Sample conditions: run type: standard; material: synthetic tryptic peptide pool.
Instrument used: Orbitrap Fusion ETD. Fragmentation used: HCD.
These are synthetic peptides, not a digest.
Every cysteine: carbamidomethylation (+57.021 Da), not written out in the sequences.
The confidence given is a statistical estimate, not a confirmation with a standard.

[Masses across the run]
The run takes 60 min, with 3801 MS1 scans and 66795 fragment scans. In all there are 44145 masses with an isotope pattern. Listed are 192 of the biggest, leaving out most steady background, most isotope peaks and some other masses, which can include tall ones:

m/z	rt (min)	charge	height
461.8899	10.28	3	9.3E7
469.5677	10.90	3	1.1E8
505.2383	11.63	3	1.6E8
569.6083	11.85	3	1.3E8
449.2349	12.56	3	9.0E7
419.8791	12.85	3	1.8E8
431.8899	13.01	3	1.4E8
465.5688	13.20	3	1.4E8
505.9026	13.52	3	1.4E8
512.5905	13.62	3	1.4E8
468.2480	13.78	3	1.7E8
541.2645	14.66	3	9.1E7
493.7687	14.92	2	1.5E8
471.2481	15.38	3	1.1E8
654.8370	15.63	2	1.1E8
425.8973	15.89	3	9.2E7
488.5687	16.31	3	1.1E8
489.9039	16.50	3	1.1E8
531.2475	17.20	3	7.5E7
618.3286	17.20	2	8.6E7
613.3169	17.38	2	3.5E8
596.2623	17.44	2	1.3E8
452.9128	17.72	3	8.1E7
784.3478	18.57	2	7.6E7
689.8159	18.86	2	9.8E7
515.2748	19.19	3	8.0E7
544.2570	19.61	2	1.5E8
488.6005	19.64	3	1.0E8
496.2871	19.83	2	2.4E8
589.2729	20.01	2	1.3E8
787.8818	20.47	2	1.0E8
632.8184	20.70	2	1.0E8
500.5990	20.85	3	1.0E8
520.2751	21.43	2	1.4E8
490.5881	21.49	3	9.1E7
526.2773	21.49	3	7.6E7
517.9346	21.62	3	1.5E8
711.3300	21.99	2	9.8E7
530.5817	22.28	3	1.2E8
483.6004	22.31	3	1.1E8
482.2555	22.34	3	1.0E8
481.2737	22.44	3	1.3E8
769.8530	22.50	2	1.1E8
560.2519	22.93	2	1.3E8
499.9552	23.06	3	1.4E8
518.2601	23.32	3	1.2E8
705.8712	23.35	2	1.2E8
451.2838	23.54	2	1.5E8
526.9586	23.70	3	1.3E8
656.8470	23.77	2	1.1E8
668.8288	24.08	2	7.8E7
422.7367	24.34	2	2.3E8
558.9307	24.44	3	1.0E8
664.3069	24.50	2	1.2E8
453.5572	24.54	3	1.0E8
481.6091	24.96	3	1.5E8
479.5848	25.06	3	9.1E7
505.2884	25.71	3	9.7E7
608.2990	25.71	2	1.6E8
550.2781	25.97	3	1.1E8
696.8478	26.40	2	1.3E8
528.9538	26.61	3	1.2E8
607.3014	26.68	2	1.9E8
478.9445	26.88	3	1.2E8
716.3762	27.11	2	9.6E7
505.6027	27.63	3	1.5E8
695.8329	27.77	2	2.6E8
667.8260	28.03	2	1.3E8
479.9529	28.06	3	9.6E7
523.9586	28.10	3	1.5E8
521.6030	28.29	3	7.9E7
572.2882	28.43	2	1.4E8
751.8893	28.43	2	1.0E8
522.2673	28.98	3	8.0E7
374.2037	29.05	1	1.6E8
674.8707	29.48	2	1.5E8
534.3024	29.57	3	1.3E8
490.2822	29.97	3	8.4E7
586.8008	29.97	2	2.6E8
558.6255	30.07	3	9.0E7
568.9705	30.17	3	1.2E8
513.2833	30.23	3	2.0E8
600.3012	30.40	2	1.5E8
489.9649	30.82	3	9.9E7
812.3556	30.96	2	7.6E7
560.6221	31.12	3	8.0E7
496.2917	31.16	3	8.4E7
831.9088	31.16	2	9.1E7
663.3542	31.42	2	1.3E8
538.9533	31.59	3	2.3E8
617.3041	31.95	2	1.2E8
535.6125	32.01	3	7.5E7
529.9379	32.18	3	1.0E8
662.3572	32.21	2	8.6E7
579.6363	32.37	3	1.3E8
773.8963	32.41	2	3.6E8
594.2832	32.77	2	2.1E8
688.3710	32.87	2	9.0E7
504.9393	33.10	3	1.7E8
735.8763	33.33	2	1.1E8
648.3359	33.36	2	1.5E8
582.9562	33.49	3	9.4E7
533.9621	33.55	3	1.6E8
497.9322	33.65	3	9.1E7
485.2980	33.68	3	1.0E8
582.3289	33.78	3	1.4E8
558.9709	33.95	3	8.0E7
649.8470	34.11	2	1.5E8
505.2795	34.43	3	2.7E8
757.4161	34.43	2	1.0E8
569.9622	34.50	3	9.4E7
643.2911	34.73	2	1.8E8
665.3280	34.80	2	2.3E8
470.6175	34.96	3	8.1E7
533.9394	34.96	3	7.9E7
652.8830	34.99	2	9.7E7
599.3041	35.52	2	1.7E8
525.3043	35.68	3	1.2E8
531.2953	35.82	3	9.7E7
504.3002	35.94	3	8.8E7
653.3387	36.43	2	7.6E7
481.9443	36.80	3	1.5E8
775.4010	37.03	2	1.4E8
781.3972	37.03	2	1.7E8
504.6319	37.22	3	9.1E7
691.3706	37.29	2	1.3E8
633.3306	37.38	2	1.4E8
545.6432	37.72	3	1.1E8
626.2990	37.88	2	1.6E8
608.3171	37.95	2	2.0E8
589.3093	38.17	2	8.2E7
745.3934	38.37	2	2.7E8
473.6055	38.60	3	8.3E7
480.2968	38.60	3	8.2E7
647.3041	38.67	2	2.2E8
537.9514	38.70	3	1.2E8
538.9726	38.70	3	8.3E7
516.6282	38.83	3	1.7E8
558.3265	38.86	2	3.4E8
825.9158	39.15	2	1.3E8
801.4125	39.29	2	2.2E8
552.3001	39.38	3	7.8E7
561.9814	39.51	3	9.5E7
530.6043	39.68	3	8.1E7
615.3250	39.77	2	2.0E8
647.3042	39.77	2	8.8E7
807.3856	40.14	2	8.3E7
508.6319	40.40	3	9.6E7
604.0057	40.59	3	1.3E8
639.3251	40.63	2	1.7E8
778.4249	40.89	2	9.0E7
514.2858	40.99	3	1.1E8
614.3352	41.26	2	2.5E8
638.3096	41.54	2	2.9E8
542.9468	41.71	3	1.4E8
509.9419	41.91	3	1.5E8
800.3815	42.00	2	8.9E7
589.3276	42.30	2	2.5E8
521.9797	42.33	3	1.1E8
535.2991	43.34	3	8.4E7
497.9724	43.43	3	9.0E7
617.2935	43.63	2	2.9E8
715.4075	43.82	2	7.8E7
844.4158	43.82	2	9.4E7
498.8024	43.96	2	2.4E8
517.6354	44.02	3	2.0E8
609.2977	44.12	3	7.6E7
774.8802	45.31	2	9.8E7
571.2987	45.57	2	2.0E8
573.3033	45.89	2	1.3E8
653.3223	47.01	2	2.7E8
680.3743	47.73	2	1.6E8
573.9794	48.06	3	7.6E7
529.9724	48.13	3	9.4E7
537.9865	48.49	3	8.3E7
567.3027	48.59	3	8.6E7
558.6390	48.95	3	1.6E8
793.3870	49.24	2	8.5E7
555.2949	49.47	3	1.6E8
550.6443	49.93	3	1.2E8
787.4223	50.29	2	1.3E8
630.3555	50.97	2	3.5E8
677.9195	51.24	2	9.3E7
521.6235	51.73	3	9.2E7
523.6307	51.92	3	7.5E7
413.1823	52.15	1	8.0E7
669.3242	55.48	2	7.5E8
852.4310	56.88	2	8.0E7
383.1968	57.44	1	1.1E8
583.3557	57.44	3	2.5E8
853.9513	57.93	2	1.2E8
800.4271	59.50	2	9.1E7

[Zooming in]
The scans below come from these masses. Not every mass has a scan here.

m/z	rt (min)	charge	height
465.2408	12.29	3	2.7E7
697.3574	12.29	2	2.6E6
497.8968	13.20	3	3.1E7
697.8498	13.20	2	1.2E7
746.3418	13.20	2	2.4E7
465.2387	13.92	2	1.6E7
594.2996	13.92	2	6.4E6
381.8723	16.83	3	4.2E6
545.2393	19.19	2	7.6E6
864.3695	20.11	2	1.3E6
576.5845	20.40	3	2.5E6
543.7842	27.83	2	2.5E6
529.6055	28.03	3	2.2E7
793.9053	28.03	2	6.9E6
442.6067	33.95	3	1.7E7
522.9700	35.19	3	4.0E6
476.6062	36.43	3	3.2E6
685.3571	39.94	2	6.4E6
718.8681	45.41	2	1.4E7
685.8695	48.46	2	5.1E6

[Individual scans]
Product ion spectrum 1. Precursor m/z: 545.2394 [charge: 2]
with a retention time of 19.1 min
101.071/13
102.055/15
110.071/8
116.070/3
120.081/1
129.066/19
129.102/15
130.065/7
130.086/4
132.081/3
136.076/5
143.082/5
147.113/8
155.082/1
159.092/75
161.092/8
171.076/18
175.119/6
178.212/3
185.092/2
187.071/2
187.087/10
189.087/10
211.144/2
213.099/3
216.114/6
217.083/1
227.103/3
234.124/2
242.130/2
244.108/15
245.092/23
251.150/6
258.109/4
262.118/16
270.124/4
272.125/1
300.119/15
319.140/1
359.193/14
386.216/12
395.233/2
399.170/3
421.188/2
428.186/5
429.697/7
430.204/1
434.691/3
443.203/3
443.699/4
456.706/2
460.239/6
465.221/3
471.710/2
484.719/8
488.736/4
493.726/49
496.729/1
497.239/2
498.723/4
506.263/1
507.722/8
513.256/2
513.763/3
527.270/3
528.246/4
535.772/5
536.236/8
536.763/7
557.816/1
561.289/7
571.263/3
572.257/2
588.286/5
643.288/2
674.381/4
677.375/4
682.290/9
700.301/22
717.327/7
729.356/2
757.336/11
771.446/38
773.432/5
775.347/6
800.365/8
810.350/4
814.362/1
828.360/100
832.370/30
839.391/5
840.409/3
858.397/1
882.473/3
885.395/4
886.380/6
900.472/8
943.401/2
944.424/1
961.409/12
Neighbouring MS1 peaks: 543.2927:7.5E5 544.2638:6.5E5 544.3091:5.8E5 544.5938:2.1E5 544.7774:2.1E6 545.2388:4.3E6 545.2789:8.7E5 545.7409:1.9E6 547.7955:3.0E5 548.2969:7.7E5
Assignments:
  262.118 y(2) +WG
  319.140 y(3) +G
  775.347 y(8)
  832.370 y(9) +G
  961.409 y(10) +E
  129.066 b(2) +GA
  258.109 b(3) +E
  528.246 b(6) +GGR
  700.301 b(8) +GD
  828.360 b(10) +AG
  507.722 b(11)^2+ +W
  244.108 y(2)-H2O
  757.336 y(8)-H2O
  814.362 y(9)-H2O
  943.401 y(10)-H2O
  682.290 b(8)-H2O
  810.350 b(10)-H2O
  498.723 b(11)-H2O^2+
  101.071 a(2)
  800.365 a(10)
  536.236 precursor-H2O^2+
  187.071 internal EG
  102.055 immonium E
  159.092 immonium W
Peptide matches:
- GAEGGRGDAGWG (confidence 99%)

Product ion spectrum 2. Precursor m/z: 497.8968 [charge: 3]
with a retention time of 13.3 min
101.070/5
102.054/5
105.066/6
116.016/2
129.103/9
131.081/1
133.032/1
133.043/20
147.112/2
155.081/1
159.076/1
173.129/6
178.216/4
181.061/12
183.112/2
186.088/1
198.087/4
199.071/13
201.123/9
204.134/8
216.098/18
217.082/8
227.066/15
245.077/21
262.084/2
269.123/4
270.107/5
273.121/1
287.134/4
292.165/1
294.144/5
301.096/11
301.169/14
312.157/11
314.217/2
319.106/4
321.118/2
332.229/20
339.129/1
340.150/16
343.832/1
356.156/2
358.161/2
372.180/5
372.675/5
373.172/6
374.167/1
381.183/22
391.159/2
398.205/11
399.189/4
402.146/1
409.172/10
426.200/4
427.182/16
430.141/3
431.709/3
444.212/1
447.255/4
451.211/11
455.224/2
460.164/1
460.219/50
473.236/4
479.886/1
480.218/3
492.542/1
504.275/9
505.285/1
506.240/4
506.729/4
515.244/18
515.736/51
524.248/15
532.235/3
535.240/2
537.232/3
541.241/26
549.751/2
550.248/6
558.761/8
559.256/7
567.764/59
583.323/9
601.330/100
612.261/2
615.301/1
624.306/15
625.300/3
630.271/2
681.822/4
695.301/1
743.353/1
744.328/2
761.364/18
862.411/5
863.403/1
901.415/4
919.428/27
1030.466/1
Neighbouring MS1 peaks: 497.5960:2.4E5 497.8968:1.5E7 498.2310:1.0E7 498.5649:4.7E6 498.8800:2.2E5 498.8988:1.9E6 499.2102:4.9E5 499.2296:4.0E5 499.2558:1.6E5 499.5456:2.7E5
Assignments:
  147.112 y(1) +K
  204.134 y(2) +G
  332.229 y(3) +K
  447.255 y(4) +D
  504.275 y(5) +G
  601.330 y(6) +P
  301.169 y(6)^2+
  761.364 y(7) +C
  381.183 y(7)^2+
  862.411 y(8) +T
  431.709 y(8)^2+
  919.428 y(9) +G
  460.219 y(9)^2+
  524.248 y(10)^2+ +Q
  567.764 y(11)^2+ +S
  624.306 y(12)^2+ +L
  681.822 y(13)^2+ +D
  245.077 b(2) +ED
  358.161 b(3) +L
  630.271 b(6) +SQG
  129.103 y(1)-H2O
  314.217 y(3)-H2O
  583.323 y(6)-H2O
  292.165 y(6)-H2O^2+
  743.353 y(7)-H2O
  744.328 y(7)-NH3
  372.180 y(7)-H2O^2+
  372.675 y(7)-NH3^2+
  901.415 y(9)-H2O
  451.211 y(9)-H2O^2+
  1030.466 y(10)-NH3
  515.244 y(10)-H2O^2+
  515.736 y(10)-NH3^2+
  558.761 y(11)-H2O^2+
  559.256 y(11)-NH3^2+
  615.301 y(12)-H2O^2+
  227.066 b(2)-H2O
  340.150 b(3)-H2O
  427.182 b(4)-H2O
  612.261 b(6)-H2O
  102.054 a(1)
  217.082 a(2)
  131.081 internal GT-CO
  155.081 internal PG
  159.076 internal GT
  173.129 internal LS-CO
  183.112 internal LS-H2O
  186.088 internal QG
  198.087 internal SQ-H2O
  201.123 internal LS
  216.098 internal SQ
  262.084 internal TC
  269.123 internal QGT-H2O
  270.107 internal PGD
  273.121 internal SQG
  287.134 internal QGT
  301.096 internal GTC-H2O
  319.106 internal GTC
  374.167 internal SQGT
  398.205 internal PGDK
  430.141 internal CPGD
  444.212 internal DLSQ
  455.224 internal PGDKG
  101.070 immonium Q
  133.043 immonium C(cam)
  505.285 y(5) iso1
  863.403 y(8) iso1
Peptide matches:
- EDLSQGTCPGDKGK (confidence 99%)

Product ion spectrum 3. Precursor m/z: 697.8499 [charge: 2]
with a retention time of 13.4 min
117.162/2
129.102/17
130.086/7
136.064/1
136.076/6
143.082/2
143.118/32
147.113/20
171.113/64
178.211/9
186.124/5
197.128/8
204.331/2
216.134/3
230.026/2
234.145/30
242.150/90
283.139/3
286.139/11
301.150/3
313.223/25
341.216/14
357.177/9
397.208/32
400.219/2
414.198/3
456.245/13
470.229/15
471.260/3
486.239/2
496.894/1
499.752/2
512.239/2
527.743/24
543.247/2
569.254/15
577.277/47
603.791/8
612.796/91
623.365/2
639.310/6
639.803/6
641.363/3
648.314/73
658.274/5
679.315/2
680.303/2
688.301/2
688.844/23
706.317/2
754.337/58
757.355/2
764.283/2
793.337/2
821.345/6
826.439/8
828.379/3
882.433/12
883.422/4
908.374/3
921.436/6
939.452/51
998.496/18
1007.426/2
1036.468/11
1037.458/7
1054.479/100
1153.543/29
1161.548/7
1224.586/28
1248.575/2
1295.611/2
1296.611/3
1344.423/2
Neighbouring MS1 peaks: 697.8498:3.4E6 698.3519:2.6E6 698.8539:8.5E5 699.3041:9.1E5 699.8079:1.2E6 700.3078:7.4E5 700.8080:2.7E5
Assignments:
  147.113 y(1) +K
  234.145 y(2) +S
  397.208 y(3) +Y
  512.239 y(4) +D
  569.254 y(5) +G
  754.337 y(7) +GQ
  882.433 y(8) +K
  939.452 y(9) +G
  470.229 y(9)^2+
  1054.479 y(10) +N[+0.9840]
  527.743 y(10)^2+
  1153.543 y(11) +V
  577.277 y(11)^2+
  1224.586 y(12) +A
  612.796 y(12)^2+
  1295.611 y(13) +A
  648.314 y(13)^2+
  171.113 b(2) +VA
  242.150 b(3) +A
  341.216 b(4) +V
  456.245 b(5) +N[+0.9840]
  641.363 b(7) +GK
  826.439 b(9) +GQ
  998.496 b(11) +GD
  499.752 b(11)^2+
  1161.548 b(12) +Y
  1248.575 b(13) +S
  129.102 y(1)-H2O
  130.086 y(1)-NH3
  216.134 y(2)-H2O
  921.436 y(9)-H2O
  1036.468 y(10)-H2O
  1037.458 y(10)-NH3
  603.791 y(12)-H2O^2+
  639.310 y(13)-H2O^2+
  639.803 y(13)-NH3^2+
  143.118 a(2)
  313.223 a(4)
  688.844 precursor-H2O^2+
  143.082 internal AA
  186.124 internal GK
  286.139 internal AVN[+0.9840]
  301.150 internal N[+0.9840]GK
  357.177 internal AAVN[+0.9840]
  400.219 internal VN[+0.9840]GK
  136.076 immonium Y
  883.422 y(8) iso1
  1296.611 y(13) iso1
Peptide matches:
- VAAVN[+0.9840]GKGQGDYSK (confidence 99%)

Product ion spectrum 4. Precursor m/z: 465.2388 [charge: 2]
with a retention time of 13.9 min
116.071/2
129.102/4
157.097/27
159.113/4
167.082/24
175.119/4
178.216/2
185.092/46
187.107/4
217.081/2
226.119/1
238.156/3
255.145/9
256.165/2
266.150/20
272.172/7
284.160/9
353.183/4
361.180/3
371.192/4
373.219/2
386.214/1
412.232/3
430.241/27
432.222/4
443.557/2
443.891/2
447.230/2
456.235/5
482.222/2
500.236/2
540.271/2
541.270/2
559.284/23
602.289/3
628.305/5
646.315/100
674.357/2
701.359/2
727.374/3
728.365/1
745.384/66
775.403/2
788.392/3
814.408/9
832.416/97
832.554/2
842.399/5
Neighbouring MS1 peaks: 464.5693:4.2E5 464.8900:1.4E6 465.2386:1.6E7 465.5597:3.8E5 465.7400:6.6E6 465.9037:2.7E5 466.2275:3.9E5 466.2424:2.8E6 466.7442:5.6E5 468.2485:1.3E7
Assignments:
  175.119 y(1) +R
  272.172 y(2) +P
  373.219 y(3) +T
  430.241 y(4) +G
  559.284 y(5) +E
  646.315 y(6) +S
  745.384 y(7) +V
  832.416 y(8) +S
  185.092 b(2) +PS
  284.160 b(3) +V
  371.192 b(4) +S
  500.236 b(5) +E
  255.145 y(2)-NH3
  412.232 y(4)-H2O
  541.270 y(5)-H2O
  628.305 y(6)-H2O
  727.374 y(7)-H2O
  814.408 y(8)-H2O
  167.082 b(2)-H2O
  266.150 b(3)-H2O
  353.183 b(4)-H2O
  482.222 b(5)-H2O
  157.097 a(2)
  256.165 a(3)
  456.235 precursor-H2O^2+
  159.113 internal SV-CO
  187.107 internal SV
  217.081 internal SE
  728.365 y(7)-H2O iso1
Peptide matches:
- PSVSEGTPR (confidence 99%)

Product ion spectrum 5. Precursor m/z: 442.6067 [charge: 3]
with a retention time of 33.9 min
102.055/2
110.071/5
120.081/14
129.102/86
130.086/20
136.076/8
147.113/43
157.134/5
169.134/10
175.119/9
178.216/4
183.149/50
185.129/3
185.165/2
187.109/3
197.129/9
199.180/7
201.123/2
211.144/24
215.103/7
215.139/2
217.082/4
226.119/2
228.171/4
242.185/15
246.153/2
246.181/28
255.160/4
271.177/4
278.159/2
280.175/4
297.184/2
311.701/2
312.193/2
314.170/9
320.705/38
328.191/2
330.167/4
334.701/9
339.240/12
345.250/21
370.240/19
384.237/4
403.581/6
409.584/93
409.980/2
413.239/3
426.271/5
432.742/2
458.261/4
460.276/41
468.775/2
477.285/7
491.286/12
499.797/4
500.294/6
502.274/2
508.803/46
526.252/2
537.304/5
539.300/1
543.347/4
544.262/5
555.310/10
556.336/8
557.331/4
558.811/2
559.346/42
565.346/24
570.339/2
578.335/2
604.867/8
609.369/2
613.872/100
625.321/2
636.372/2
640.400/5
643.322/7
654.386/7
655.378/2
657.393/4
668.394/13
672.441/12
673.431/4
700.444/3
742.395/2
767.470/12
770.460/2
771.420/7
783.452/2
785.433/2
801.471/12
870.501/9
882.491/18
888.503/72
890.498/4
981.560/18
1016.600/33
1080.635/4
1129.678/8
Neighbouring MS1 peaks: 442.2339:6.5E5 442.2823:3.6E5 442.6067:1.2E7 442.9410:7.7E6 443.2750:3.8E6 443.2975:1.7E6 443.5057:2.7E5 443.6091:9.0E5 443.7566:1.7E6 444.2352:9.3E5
Assignments: none
Peptide matches: no reliable match

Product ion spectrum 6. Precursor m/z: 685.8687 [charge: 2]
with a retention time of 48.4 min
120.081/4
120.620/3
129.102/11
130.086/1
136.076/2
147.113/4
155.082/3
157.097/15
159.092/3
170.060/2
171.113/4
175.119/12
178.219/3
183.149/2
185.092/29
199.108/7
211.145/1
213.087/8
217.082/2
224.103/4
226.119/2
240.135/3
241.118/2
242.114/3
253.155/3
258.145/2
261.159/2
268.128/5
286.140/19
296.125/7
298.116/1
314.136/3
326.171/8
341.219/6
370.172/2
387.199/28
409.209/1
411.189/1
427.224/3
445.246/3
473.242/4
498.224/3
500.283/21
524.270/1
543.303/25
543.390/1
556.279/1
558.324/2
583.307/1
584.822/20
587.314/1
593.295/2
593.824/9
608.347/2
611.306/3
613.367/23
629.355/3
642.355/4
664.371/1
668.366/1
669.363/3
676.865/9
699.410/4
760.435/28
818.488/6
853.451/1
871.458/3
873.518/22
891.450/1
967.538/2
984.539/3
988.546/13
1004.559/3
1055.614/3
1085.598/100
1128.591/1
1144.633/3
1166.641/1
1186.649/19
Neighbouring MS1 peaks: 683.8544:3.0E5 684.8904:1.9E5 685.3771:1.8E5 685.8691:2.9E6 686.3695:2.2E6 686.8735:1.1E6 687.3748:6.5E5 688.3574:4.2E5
Assignments:
  175.119 y(1) +R
  387.199 y(3) +PD
  500.283 y(4) +L
  613.367 y(5) +L
  760.435 y(6) +F
  873.518 y(7) +L
  988.546 y(8) +D
  1085.598 y(9) +P
  543.303 y(9)^2+
  1186.649 y(10) +T
  593.824 y(10)^2+
  642.355 y(11)^2+ +P
  185.092 b(2) +SP
  286.140 b(3) +T
  498.224 b(5) +PD
  611.306 b(6) +L
  871.458 b(8) +FL
  984.539 b(9) +L
  370.172 y(3)-NH3
  584.822 y(10)-H2O^2+
  268.128 b(3)-H2O
  593.295 b(6)-H2O
  853.451 b(8)-H2O
  157.097 a(2)
  258.145 a(3)
  583.307 a(6)
  676.865 precursor-H2O^2+
  171.113 internal PT-CO
  183.149 internal LP-CO
  199.108 internal PT
  211.145 internal LP
  213.087 internal PD
  261.159 internal LF
  296.125 internal TPD-H2O
  314.136 internal TPD
  326.171 internal PDL
  411.189 internal PTPD
  427.224 internal TPDL
  473.242 internal PDLF
  524.270 internal PTPDL
  699.410 internal PDLFLL
  120.081 immonium F
Peptide matches:
- SPTPDLFLLPDR (confidence 99%)

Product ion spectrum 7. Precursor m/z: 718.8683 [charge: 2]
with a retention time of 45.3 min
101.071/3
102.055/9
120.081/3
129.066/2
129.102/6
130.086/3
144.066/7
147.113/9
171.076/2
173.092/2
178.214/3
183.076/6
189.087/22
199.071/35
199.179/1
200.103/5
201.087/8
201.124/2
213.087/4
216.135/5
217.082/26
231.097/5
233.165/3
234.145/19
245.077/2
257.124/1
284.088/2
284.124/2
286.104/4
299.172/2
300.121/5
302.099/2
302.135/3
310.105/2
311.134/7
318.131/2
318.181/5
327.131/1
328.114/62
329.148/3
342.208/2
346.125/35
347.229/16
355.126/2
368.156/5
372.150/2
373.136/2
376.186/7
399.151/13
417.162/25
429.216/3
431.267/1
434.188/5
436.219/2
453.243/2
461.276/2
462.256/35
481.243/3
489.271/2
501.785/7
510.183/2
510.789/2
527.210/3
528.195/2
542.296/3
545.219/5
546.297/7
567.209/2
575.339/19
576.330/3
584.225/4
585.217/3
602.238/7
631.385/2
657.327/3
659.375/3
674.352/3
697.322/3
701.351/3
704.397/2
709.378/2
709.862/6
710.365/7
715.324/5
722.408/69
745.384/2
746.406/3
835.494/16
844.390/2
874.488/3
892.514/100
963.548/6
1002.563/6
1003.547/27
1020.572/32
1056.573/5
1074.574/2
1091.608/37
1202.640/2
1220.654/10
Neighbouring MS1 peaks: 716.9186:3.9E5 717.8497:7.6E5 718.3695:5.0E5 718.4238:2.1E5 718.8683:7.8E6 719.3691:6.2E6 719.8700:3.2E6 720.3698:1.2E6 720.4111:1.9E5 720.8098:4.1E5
Assignments:
  147.113 y(1) +K
  234.145 y(2) +S
  347.229 y(3) +L
  462.256 y(4) +D
  575.339 y(5) +I
  722.408 y(6) +F
  835.494 y(7) +I
  892.514 y(8) +G
  1020.572 y(9) +Q
  510.789 y(9)^2+
  1091.608 y(10) +A
  1220.654 y(11) +E
  217.082 b(2) +DT
  346.125 b(3) +E
  417.162 b(4) +A
  545.219 b(5) +Q
  602.238 b(6) +G
  715.324 b(7) +I
  129.102 y(1)-H2O
  130.086 y(1)-NH3
  216.135 y(2)-H2O
  704.397 y(6)-H2O
  1002.563 y(9)-H2O
  1003.547 y(9)-NH3
  501.785 y(9)-H2O^2+
  1074.574 y(10)-NH3
  1202.640 y(11)-H2O
  199.071 b(2)-H2O
  328.114 b(3)-H2O
  399.151 b(4)-H2O
  527.210 b(5)-H2O
  528.195 b(5)-NH3
  584.225 b(6)-H2O
  585.217 b(6)-NH3
  697.322 b(7)-H2O
  844.390 b(8)-H2O
  189.087 a(2)
  318.131 a(3)
  709.862 precursor-H2O^2+
  173.092 internal EA-CO
  183.076 internal EA-H2O
  200.103 internal AQ
  201.087 internal EA
  201.124 internal LS
  213.087 internal TE-H2O
  231.097 internal TE
  257.124 internal AQG
  284.124 internal TEA-H2O
  299.172 internal QGI
  302.135 internal TEA
  311.134 internal EAQ-H2O
  318.181 internal GIF
  329.148 internal EAQ
  342.208 internal IDL
  376.186 internal FID
  431.267 internal GIFI
  489.271 internal IFID
  101.071 immonium Q
  102.055 immonium E
  120.081 immonium F
  710.365 precursor-H2O^2+ iso1
Peptide matches:
- DTEAQGIFIDLSK (confidence 99%)

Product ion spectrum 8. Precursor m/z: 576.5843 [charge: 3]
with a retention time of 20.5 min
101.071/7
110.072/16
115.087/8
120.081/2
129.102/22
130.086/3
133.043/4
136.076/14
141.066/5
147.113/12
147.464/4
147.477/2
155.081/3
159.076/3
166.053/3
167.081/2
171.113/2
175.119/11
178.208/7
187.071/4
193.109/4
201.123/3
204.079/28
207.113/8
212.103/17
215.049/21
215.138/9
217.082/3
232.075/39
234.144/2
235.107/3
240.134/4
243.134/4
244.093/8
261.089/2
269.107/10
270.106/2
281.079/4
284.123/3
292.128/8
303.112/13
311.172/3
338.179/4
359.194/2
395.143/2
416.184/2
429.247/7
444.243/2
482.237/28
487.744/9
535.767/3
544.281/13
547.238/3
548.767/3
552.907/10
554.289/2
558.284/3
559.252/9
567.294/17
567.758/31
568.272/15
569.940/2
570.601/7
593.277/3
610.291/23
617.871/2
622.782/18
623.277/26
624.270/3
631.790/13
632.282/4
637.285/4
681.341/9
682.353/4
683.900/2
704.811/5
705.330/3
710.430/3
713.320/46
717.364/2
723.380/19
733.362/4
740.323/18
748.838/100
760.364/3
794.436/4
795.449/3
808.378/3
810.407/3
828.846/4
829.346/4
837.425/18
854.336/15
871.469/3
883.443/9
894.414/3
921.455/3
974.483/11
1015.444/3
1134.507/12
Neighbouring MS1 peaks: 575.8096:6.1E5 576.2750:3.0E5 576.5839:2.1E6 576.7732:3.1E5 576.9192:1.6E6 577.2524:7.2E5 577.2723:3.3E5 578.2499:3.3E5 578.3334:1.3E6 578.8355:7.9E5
Assignments:
  175.119 y(1) +R
  338.179 y(2) +Y
  482.237 y(4) +GS
  610.291 y(5) +Q
  723.380 y(6) +L
  837.425 y(7) +N
  974.483 y(8) +H
  487.744 y(8)^2+
  1134.507 y(9) +C
  567.758 y(9)^2+
  631.790 y(10)^2+ +Q
  713.320 y(11)^2+ +Y
  748.838 y(12)^2+ +A
  828.846 y(13)^2+ +C
  552.907 y(13)^3+
  232.075 b(2) +AC
  303.112 b(3) +A
  559.252 y(9)-NH3^2+
  622.782 y(10)-H2O^2+
  623.277 y(10)-NH3^2+
  704.811 y(11)-NH3^2+
  740.323 y(12)-NH3^2+
  204.079 a(2)
  207.113 internal AY-CO
  235.107 internal AY
  292.128 internal YQ
  395.143 internal CAY
  101.071 immonium Q
  110.072 immonium H
  133.043 immonium C(cam)
  136.076 immonium Y
  632.282 y(10)^2+ iso1
  829.346 y(13)^2+ iso1
Peptide matches:
- ACAYQCHNLQGSYR (confidence 99%)

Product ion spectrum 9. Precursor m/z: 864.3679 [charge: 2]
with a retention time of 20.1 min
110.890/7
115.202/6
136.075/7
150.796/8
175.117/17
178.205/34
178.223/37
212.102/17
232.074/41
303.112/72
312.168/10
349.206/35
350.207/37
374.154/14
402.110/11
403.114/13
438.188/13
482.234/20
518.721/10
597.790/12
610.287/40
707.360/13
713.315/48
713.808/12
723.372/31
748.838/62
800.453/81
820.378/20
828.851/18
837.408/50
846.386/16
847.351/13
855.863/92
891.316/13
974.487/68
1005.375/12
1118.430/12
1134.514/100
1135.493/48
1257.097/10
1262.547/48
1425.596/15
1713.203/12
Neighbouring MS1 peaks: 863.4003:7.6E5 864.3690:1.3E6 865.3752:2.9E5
The same neutral mass as scan 8, in a different charge state and at about the same time. Shared peaks include that scan's y(5), y(6), y(7), y(8), y(9), y(11)^2+, y(12)^2+ and y(13)^2+.
Assignments:
  175.117 y(1) +R
  482.234 y(4) +GSY
  610.287 y(5) +Q
  723.372 y(6) +L
  837.408 y(7) +N
  974.487 y(8) +H
  1134.514 y(9) +C
  1262.547 y(10) +Q
  1425.596 y(11) +Y
  713.315 y(11)^2+
  748.838 y(12)^2+ +A
  828.851 y(13)^2+ +C
  232.074 b(2) +AC
  303.112 b(3) +A
  891.316 b(7)
  1005.375 b(8) +N
  1118.430 b(9) +L
  820.378 y(7)-NH3
  855.863 precursor-NH3^2+
  136.075 immonium Y
  713.808 y(11)^2+ iso1
Peptide matches:
- ACAYQCHNLQGSYR (confidence 90%)

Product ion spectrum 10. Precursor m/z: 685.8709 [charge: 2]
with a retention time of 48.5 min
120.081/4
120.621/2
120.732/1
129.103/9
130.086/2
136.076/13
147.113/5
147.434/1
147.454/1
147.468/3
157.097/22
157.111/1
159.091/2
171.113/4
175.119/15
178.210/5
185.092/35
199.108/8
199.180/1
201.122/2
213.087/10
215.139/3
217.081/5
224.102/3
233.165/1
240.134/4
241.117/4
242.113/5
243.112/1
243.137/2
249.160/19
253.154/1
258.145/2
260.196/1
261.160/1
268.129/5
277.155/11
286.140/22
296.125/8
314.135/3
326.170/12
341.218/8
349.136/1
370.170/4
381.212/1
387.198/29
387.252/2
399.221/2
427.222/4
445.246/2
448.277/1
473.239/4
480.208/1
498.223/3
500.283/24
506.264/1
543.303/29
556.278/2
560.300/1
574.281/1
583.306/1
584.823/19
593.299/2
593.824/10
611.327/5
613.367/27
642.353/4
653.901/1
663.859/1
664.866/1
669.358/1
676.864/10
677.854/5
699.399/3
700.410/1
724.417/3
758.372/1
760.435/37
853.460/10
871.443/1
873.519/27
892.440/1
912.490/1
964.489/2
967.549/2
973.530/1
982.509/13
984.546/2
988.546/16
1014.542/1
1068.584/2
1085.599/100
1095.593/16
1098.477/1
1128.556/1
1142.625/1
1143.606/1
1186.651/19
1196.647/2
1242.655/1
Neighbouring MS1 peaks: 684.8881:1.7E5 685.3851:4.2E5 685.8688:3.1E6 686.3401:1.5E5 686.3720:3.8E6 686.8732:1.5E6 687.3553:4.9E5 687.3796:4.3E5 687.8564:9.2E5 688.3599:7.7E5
The same precursor as scan 6 and at about the same time. Shared peaks include that scan's y(6), y(7), y(8), y(9), y(9)^2+, y(10), y(10)^2+ and y(11)^2+.
Assignments:
  175.119 y(1) +R
  387.198 y(3) +PD
  500.283 y(4) +L
  613.367 y(5) +L
  760.435 y(6) +F
  873.519 y(7) +L
  988.546 y(8) +D
  1085.599 y(9) +P
  543.303 y(9)^2+
  1186.651 y(10) +T
  593.824 y(10)^2+
  642.353 y(11)^2+ +P
  185.092 b(2) +SP
  286.140 b(3) +T
  498.223 b(5) +PD
  758.372 b(7) +LF
  984.546 b(9) +LL
  157.111 y(1)-H2O
  370.170 y(3)-NH3
  584.823 y(10)-H2O^2+
  268.129 b(3)-H2O
  480.208 b(5)-H2O
  593.299 b(6)-H2O
  157.097 a(2)
  258.145 a(3)
  676.864 precursor-H2O^2+
  171.113 internal PT-CO
  199.108 internal PT
  213.087 internal PD
  233.165 internal LF-CO
  261.160 internal LF
  296.125 internal TPD-H2O
  314.135 internal TPD
  326.170 internal PDL
  427.222 internal TPDL
  473.239 internal PDLF
  699.399 internal PDLFLL
  120.081 immonium F
  700.410 internal PDLFLL iso1
Peptide matches:
- SPTPDLFLLPDR (confidence 99%)

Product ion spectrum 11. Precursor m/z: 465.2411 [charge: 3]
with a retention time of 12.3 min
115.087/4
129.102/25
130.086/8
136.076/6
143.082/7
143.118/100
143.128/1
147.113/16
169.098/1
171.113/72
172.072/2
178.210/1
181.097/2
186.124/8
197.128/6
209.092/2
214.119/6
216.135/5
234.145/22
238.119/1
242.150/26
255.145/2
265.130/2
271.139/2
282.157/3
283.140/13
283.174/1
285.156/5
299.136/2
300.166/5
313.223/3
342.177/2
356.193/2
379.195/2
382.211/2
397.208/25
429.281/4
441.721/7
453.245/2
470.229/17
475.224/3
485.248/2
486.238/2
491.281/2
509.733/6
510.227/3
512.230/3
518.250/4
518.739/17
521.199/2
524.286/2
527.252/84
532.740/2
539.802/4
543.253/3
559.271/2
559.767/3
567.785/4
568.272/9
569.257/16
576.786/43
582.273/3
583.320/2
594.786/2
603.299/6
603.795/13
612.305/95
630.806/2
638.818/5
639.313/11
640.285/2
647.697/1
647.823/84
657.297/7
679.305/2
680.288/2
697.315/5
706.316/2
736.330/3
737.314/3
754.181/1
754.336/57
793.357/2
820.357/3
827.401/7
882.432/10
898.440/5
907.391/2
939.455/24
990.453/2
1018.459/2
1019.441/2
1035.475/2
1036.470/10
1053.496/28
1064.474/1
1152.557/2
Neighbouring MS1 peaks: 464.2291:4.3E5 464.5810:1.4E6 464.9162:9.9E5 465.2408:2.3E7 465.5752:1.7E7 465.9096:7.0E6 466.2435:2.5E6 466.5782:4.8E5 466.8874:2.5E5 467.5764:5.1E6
Compared with scan 3, this peptide measures about 0.98 Da lighter. The peaks in common include scan 3's y(2), y(3), y(4), y(5), y(7), y(8), y(9) and y(9)^2+. Moved by the same mass, divided by the ion's charge: that scan's y(10) to 1053.496, y(10)^2+ to 527.252, y(11) to 1152.557, y(11)^2+ to 576.786, y(12)^2+ to 612.305.
Assignments:
  147.113 y(1) +K
  234.145 y(2) +S
  397.208 y(3) +Y
  512.230 y(4) +D
  569.257 y(5) +G
  697.315 y(6) +Q
  754.336 y(7) +G
  882.432 y(8) +K
  441.721 y(8)^2+
  939.455 y(9) +G
  470.229 y(9)^2+
  1053.496 y(10) +N
  527.252 y(10)^2+
  1152.557 y(11) +V
  576.786 y(11)^2+
  612.305 y(12)^2+ +A
  647.823 y(13)^2+ +A
  171.113 b(2) +VA
  242.150 b(3) +A
  129.102 y(1)-H2O
  130.086 y(1)-NH3
  216.135 y(2)-H2O
  379.195 y(3)-H2O
  679.305 y(6)-H2O
  680.288 y(6)-NH3
  736.330 y(7)-H2O
  737.314 y(7)-NH3
  1036.470 y(10)-NH3
  518.250 y(10)-H2O^2+
  518.739 y(10)-NH3^2+
  567.785 y(11)-H2O^2+
  568.272 y(11)-NH3^2+
  603.299 y(12)-H2O^2+
  603.795 y(12)-NH3^2+
  638.818 y(13)-H2O^2+
  639.313 y(13)-NH3^2+
  143.118 a(2)
  115.087 internal AA-CO
  143.082 internal AA
  172.072 internal NG
  186.124 internal GK
  214.119 internal VN
  271.139 internal VNG
  285.156 internal AVN
  300.166 internal NGK
  342.177 internal AVNG
  356.193 internal AAVN
  136.076 immonium Y
Peptide matches:
- VAAVNGKGQGDYSK (confidence 99%)

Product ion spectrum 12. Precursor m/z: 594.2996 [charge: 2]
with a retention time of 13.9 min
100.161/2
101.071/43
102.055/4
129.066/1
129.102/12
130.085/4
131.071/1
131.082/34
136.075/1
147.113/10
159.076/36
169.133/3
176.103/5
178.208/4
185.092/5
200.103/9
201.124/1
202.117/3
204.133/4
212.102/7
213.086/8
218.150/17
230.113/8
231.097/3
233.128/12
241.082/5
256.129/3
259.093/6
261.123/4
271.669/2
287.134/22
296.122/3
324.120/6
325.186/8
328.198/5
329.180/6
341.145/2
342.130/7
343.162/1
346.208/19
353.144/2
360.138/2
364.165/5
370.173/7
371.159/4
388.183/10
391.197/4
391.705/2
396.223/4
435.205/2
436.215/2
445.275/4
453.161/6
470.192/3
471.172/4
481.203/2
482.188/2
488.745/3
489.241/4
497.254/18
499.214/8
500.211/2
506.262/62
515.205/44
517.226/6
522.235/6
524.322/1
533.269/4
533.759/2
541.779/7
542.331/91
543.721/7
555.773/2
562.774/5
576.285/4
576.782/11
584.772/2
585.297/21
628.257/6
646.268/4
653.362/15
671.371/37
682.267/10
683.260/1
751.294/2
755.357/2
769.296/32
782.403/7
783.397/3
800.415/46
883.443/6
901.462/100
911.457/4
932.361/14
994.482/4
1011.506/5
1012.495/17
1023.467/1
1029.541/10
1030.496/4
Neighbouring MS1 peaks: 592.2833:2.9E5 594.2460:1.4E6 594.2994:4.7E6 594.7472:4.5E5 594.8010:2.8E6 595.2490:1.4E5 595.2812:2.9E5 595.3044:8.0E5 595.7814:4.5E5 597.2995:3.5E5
Assignments:
  147.113 y(1) +K
  218.150 y(2) +A
  346.208 y(3) +Q
  445.275 y(4) +V
  542.331 y(5) +P
  271.669 y(5)^2+
  671.371 y(6) +E
  800.415 y(7) +E
  901.462 y(8) +T
  159.076 b(2) +SA
  287.134 b(3) +Q
  388.183 b(4) +T
  517.226 b(5) +E
  646.268 b(6) +E
  129.102 y(1)-H2O
  130.085 y(1)-NH3
  201.124 y(2)-NH3
  328.198 y(3)-H2O
  329.180 y(3)-NH3
  653.362 y(6)-H2O
  782.403 y(7)-H2O
  783.397 y(7)-NH3
  391.705 y(7)-H2O^2+
  883.443 y(8)-H2O
  1011.506 y(9)-H2O
  1012.495 y(9)-NH3
  506.262 y(9)-H2O^2+
  541.779 y(10)-H2O^2+
  370.173 b(4)-H2O
  371.159 b(4)-NH3
  499.214 b(5)-H2O
  628.257 b(6)-H2O
  1023.467 b(10)-H2O
  131.082 a(2)
  585.297 precursor-H2O^2+
  200.103 internal AQ
  202.117 internal QT-CO
  212.102 internal QT-H2O
  213.086 internal TE-H2O
  230.113 internal QT
  231.097 internal TE
  241.082 internal EE-H2O
  259.093 internal EE
  325.186 internal PVQ
  342.130 internal TEE-H2O
  360.138 internal TEE
  396.223 internal PVQA
  101.071 immonium Q
  102.055 immonium E
  500.211 b(5)-H2O iso1
Peptide matches:
- SAQTEEPVQAK (confidence 99%)

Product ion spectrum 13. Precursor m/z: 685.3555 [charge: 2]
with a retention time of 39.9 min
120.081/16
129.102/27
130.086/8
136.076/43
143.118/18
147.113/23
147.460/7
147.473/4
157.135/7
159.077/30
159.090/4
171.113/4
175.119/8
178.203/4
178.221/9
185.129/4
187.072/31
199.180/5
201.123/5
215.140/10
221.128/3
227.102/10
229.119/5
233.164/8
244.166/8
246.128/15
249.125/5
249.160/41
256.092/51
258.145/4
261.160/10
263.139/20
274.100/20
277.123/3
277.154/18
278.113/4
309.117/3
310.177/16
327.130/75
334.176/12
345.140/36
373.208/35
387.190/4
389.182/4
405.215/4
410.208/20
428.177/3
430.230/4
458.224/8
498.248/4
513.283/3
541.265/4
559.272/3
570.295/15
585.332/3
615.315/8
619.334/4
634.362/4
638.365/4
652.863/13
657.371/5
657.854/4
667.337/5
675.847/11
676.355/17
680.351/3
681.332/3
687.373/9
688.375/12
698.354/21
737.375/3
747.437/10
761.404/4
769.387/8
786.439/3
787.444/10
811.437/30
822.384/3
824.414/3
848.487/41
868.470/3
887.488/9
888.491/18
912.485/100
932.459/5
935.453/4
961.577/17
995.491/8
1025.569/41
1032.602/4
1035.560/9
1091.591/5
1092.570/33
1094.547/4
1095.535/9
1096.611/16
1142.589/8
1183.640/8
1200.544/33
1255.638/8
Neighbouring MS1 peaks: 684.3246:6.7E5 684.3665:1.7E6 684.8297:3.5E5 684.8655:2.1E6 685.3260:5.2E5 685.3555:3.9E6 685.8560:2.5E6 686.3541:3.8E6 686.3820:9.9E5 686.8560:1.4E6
Assignments:
  147.113 y(1) +K
  310.177 y(2) +Y
  570.295 y(4) +M[+15.9949]L
  698.354 y(5) +Q
  811.437 y(6) +L
  912.485 y(7) +T
  1025.569 y(8) +I
  513.283 y(8)^2+
  1096.611 y(9) +A
  1183.640 y(10) +S
  187.072 b(2) +DA
  274.100 b(3) +S
  345.140 b(4) +A
  458.224 b(5) +I
  559.272 b(6) +T
  129.102 y(1)-H2O
  130.086 y(1)-NH3
  634.362 y(5)-CH4SO
  681.332 y(5)-NH3
  747.437 y(6)-CH4SO
  848.487 y(7)-CH4SO
  961.577 y(8)-CH4SO
  1032.602 y(9)-CH4SO
  619.334 y(11)-NH3^2+
  256.092 b(3)-H2O
  327.130 b(4)-H2O
  541.265 b(6)-H2O
  159.077 a(2)
  430.230 a(5)
  676.355 precursor-H2O^2+
  157.135 internal AI-CO
  185.129 internal AI
  215.140 internal IT
  249.160 internal LY-CO
  277.154 internal LY
  373.208 internal SAIT
  389.182 internal LQM[+15.9949]
  136.076 immonium Y
Peptide matches:
- DASAITLQM[+15.9949]LYK (confidence 99%)

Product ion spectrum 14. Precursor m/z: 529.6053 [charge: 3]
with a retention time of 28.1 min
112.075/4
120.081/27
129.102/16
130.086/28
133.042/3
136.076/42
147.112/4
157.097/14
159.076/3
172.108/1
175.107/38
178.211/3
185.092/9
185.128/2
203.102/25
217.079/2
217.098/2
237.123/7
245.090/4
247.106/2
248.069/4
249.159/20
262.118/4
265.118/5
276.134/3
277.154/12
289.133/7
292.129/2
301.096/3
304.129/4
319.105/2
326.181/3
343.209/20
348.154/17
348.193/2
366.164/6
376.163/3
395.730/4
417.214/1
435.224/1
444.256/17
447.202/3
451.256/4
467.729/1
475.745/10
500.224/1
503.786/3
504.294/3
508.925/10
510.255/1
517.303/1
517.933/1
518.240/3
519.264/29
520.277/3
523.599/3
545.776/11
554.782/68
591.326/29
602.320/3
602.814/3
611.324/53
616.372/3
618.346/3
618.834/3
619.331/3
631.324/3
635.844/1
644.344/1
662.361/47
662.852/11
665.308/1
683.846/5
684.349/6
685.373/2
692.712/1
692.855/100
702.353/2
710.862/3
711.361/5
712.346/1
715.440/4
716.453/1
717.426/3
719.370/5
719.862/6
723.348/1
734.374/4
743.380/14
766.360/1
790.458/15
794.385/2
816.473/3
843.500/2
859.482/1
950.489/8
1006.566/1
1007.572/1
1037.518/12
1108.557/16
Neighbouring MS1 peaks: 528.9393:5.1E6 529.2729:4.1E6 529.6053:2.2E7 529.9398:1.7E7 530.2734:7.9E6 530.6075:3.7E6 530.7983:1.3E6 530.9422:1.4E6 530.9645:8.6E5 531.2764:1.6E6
Assignments:
  343.209 y(3) +PAR
  172.108 y(3)^2+
  444.256 y(4) +T
  591.326 y(5) +F
  662.361 y(6) +A
  790.458 y(7) +K
  395.730 y(7)^2+
  950.489 y(8) +C
  475.745 y(8)^2+
  1037.518 y(9) +S
  519.264 y(9)^2+
  1108.557 y(10) +A
  554.782 y(10)^2+
  611.324 y(11)^2+ +L
  692.855 y(12)^2+ +Y
  743.380 y(13)^2+ +T
  203.102 b(2) +TT
  366.164 b(3) +Y
  326.181 y(3)-NH3
  510.255 y(9)-H2O^2+
  545.776 y(10)-H2O^2+
  602.320 y(11)-H2O^2+
  602.814 y(11)-NH3^2+
  683.846 y(12)-H2O^2+
  684.349 y(12)-NH3^2+
  734.374 y(13)-H2O^2+
  185.092 b(2)-H2O
  348.154 b(3)-H2O
  175.107 a(2)
  523.599 precursor-H2O^3+
  159.076 internal AS
  185.128 internal LA
  237.123 internal TY-CO
  247.106 internal TY-H2O
  248.069 internal SC
  249.159 internal YL-CO
  265.118 internal TY
  277.154 internal YL
  289.133 internal CK
  301.096 internal ASC-H2O
  319.105 internal ASC
  348.193 internal YLA
  376.163 internal SCK
  417.214 internal AFTP
  435.224 internal YLAS
  447.202 internal ASCK
  120.081 immonium F
  133.042 immonium C(cam)
  136.076 immonium Y
Peptide matches:
- TTYLASCKAFTPAR (confidence 99%)

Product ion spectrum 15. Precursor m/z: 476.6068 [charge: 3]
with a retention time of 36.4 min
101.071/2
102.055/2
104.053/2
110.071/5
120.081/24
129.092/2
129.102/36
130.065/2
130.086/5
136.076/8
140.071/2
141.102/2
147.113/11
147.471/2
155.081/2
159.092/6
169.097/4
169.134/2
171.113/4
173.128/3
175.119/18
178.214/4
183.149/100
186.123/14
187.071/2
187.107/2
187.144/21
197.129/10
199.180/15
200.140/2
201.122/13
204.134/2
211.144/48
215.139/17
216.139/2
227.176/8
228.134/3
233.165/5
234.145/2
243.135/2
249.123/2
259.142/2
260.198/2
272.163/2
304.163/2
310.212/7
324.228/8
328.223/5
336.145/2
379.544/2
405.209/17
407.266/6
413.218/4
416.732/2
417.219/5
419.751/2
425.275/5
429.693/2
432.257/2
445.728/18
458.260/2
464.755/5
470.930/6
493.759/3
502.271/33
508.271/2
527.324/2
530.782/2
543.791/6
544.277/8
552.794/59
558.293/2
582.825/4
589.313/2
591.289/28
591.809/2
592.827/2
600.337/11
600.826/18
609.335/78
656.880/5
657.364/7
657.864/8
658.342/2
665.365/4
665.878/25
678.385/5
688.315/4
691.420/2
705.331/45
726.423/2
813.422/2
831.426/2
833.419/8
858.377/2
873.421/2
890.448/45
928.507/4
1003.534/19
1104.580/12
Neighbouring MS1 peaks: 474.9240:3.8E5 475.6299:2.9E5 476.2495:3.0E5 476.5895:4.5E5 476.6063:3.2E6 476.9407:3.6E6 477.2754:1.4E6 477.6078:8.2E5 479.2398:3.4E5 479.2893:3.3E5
Assignments:
  175.119 y(1) +R
  304.163 y(2) +E
  405.209 y(3) +T
  591.289 y(4) +W
  705.331 y(5) +N
  833.419 y(6) +K
  417.219 y(6)^2+
  890.448 y(7) +G
  445.728 y(7)^2+
  1003.534 y(8) +L
  502.271 y(8)^2+
  1104.580 y(9) +T
  552.794 y(9)^2+
  609.335 y(10)^2+ +I
  665.878 y(11)^2+ +I
  211.144 b(2) +PI
  324.228 b(3) +I
  425.275 b(4) +T
  873.421 y(7)-NH3
  493.759 y(8)-NH3^2+
  543.791 y(9)-H2O^2+
  544.277 y(9)-NH3^2+
  600.826 y(10)-NH3^2+
  657.364 y(11)-NH3^2+
  407.266 b(4)-H2O
  183.149 a(2)
  470.930 precursor-NH3^3+
  171.113 internal LG
  186.123 internal GK
  187.144 internal IT-CO
  197.129 internal IT-H2O
  199.180 internal II-CO
  215.139 internal IT
  227.176 internal II
  272.163 internal TLG
  310.212 internal IIT-H2O
  328.223 internal IIT
  102.055 immonium E
  159.092 immonium W
  216.139 internal IT iso1
  657.864 y(11)-NH3^2+ iso1
Peptide matches:
- PIITLGKNWTER (confidence 99%)

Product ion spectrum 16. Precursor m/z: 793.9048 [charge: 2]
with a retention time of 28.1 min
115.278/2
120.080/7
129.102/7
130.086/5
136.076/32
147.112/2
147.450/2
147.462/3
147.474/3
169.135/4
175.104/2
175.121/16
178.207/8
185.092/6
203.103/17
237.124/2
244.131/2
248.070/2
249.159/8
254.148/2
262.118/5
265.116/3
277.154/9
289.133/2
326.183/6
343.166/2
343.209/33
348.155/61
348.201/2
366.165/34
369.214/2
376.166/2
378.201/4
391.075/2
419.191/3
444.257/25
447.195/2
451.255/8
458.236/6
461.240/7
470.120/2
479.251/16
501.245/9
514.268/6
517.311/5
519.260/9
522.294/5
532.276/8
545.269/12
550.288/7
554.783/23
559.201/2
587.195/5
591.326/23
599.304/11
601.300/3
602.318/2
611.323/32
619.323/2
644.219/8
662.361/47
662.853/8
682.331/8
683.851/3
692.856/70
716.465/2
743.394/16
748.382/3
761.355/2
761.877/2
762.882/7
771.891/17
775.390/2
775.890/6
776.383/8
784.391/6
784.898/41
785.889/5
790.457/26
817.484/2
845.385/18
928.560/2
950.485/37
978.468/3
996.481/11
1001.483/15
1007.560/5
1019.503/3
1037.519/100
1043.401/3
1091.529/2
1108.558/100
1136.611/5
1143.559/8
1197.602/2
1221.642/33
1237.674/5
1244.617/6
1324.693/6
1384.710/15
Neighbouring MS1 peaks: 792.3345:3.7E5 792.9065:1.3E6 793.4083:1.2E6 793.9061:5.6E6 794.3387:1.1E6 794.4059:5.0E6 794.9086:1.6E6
Same neutral mass as scan 14, at another charge and at about the same time. The peaks in common include scan 14's y(7), y(8), y(9), y(9)^2+, y(10), y(10)^2+, y(11)^2+ and y(12)^2+.
Assignments:
  175.121 y(1) +R
  343.209 y(3) +PA
  444.257 y(4) +T
  591.326 y(5) +F
  662.361 y(6) +A
  790.457 y(7) +K
  950.485 y(8) +C
  1037.519 y(9) +S
  519.260 y(9)^2+
  1108.558 y(10) +A
  554.783 y(10)^2+
  1221.642 y(11) +L
  611.323 y(11)^2+
  1384.710 y(12) +Y
  692.856 y(12)^2+
  203.103 b(2) +TT
  366.165 b(3) +Y
  479.251 b(4) +L
  550.288 b(5) +A
  996.481 b(9)
  1143.559 b(10) +F
  326.183 y(3)-NH3
  1019.503 y(9)-H2O
  1091.529 y(10)-NH3
  602.318 y(11)-H2O^2+
  683.851 y(12)-H2O^2+
  185.092 b(2)-H2O
  348.155 b(3)-H2O
  461.240 b(4)-H2O
  532.276 b(5)-H2O
  978.468 b(9)-H2O
  451.255 a(4)
  522.294 a(5)
  784.898 precursor-H2O^2+
  237.124 internal TY-CO
  248.070 internal SC
  249.159 internal YL-CO
  265.116 internal TY
  277.154 internal YL
  289.133 internal CK
  376.166 internal SCK
  378.201 internal TYL
  447.195 internal ASCK
  120.080 immonium F
  136.076 immonium Y
Peptide matches:
- TTYLASCKAFTPAR (confidence 99%)

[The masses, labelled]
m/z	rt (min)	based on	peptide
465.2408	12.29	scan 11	VAAVNGKGQGDYSK
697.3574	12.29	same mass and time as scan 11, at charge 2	VAAVNGKGQGDYSK
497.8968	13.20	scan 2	EDLSQGTCPGDKGK
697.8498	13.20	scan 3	VAAVN[+0.9840]GKGQGDYSK
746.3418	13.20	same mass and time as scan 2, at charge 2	EDLSQGTCPGDKGK
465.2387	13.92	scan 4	PSVSEGTPR
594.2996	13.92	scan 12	SAQTEEPVQAK
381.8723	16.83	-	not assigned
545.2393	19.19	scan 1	GAEGGRGDAGWG
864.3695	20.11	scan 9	ACAYQCHNLQGSYR
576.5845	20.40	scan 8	ACAYQCHNLQGSYR
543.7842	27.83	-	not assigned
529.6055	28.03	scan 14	TTYLASCKAFTPAR
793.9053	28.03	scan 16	TTYLASCKAFTPAR
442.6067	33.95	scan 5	not assigned
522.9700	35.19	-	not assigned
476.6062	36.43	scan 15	PIITLGKNWTER
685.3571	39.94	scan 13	DASAITLQM[+15.9949]LYK
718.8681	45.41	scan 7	DTEAQGIFIDLSK
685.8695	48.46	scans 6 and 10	SPTPDLFLLPDR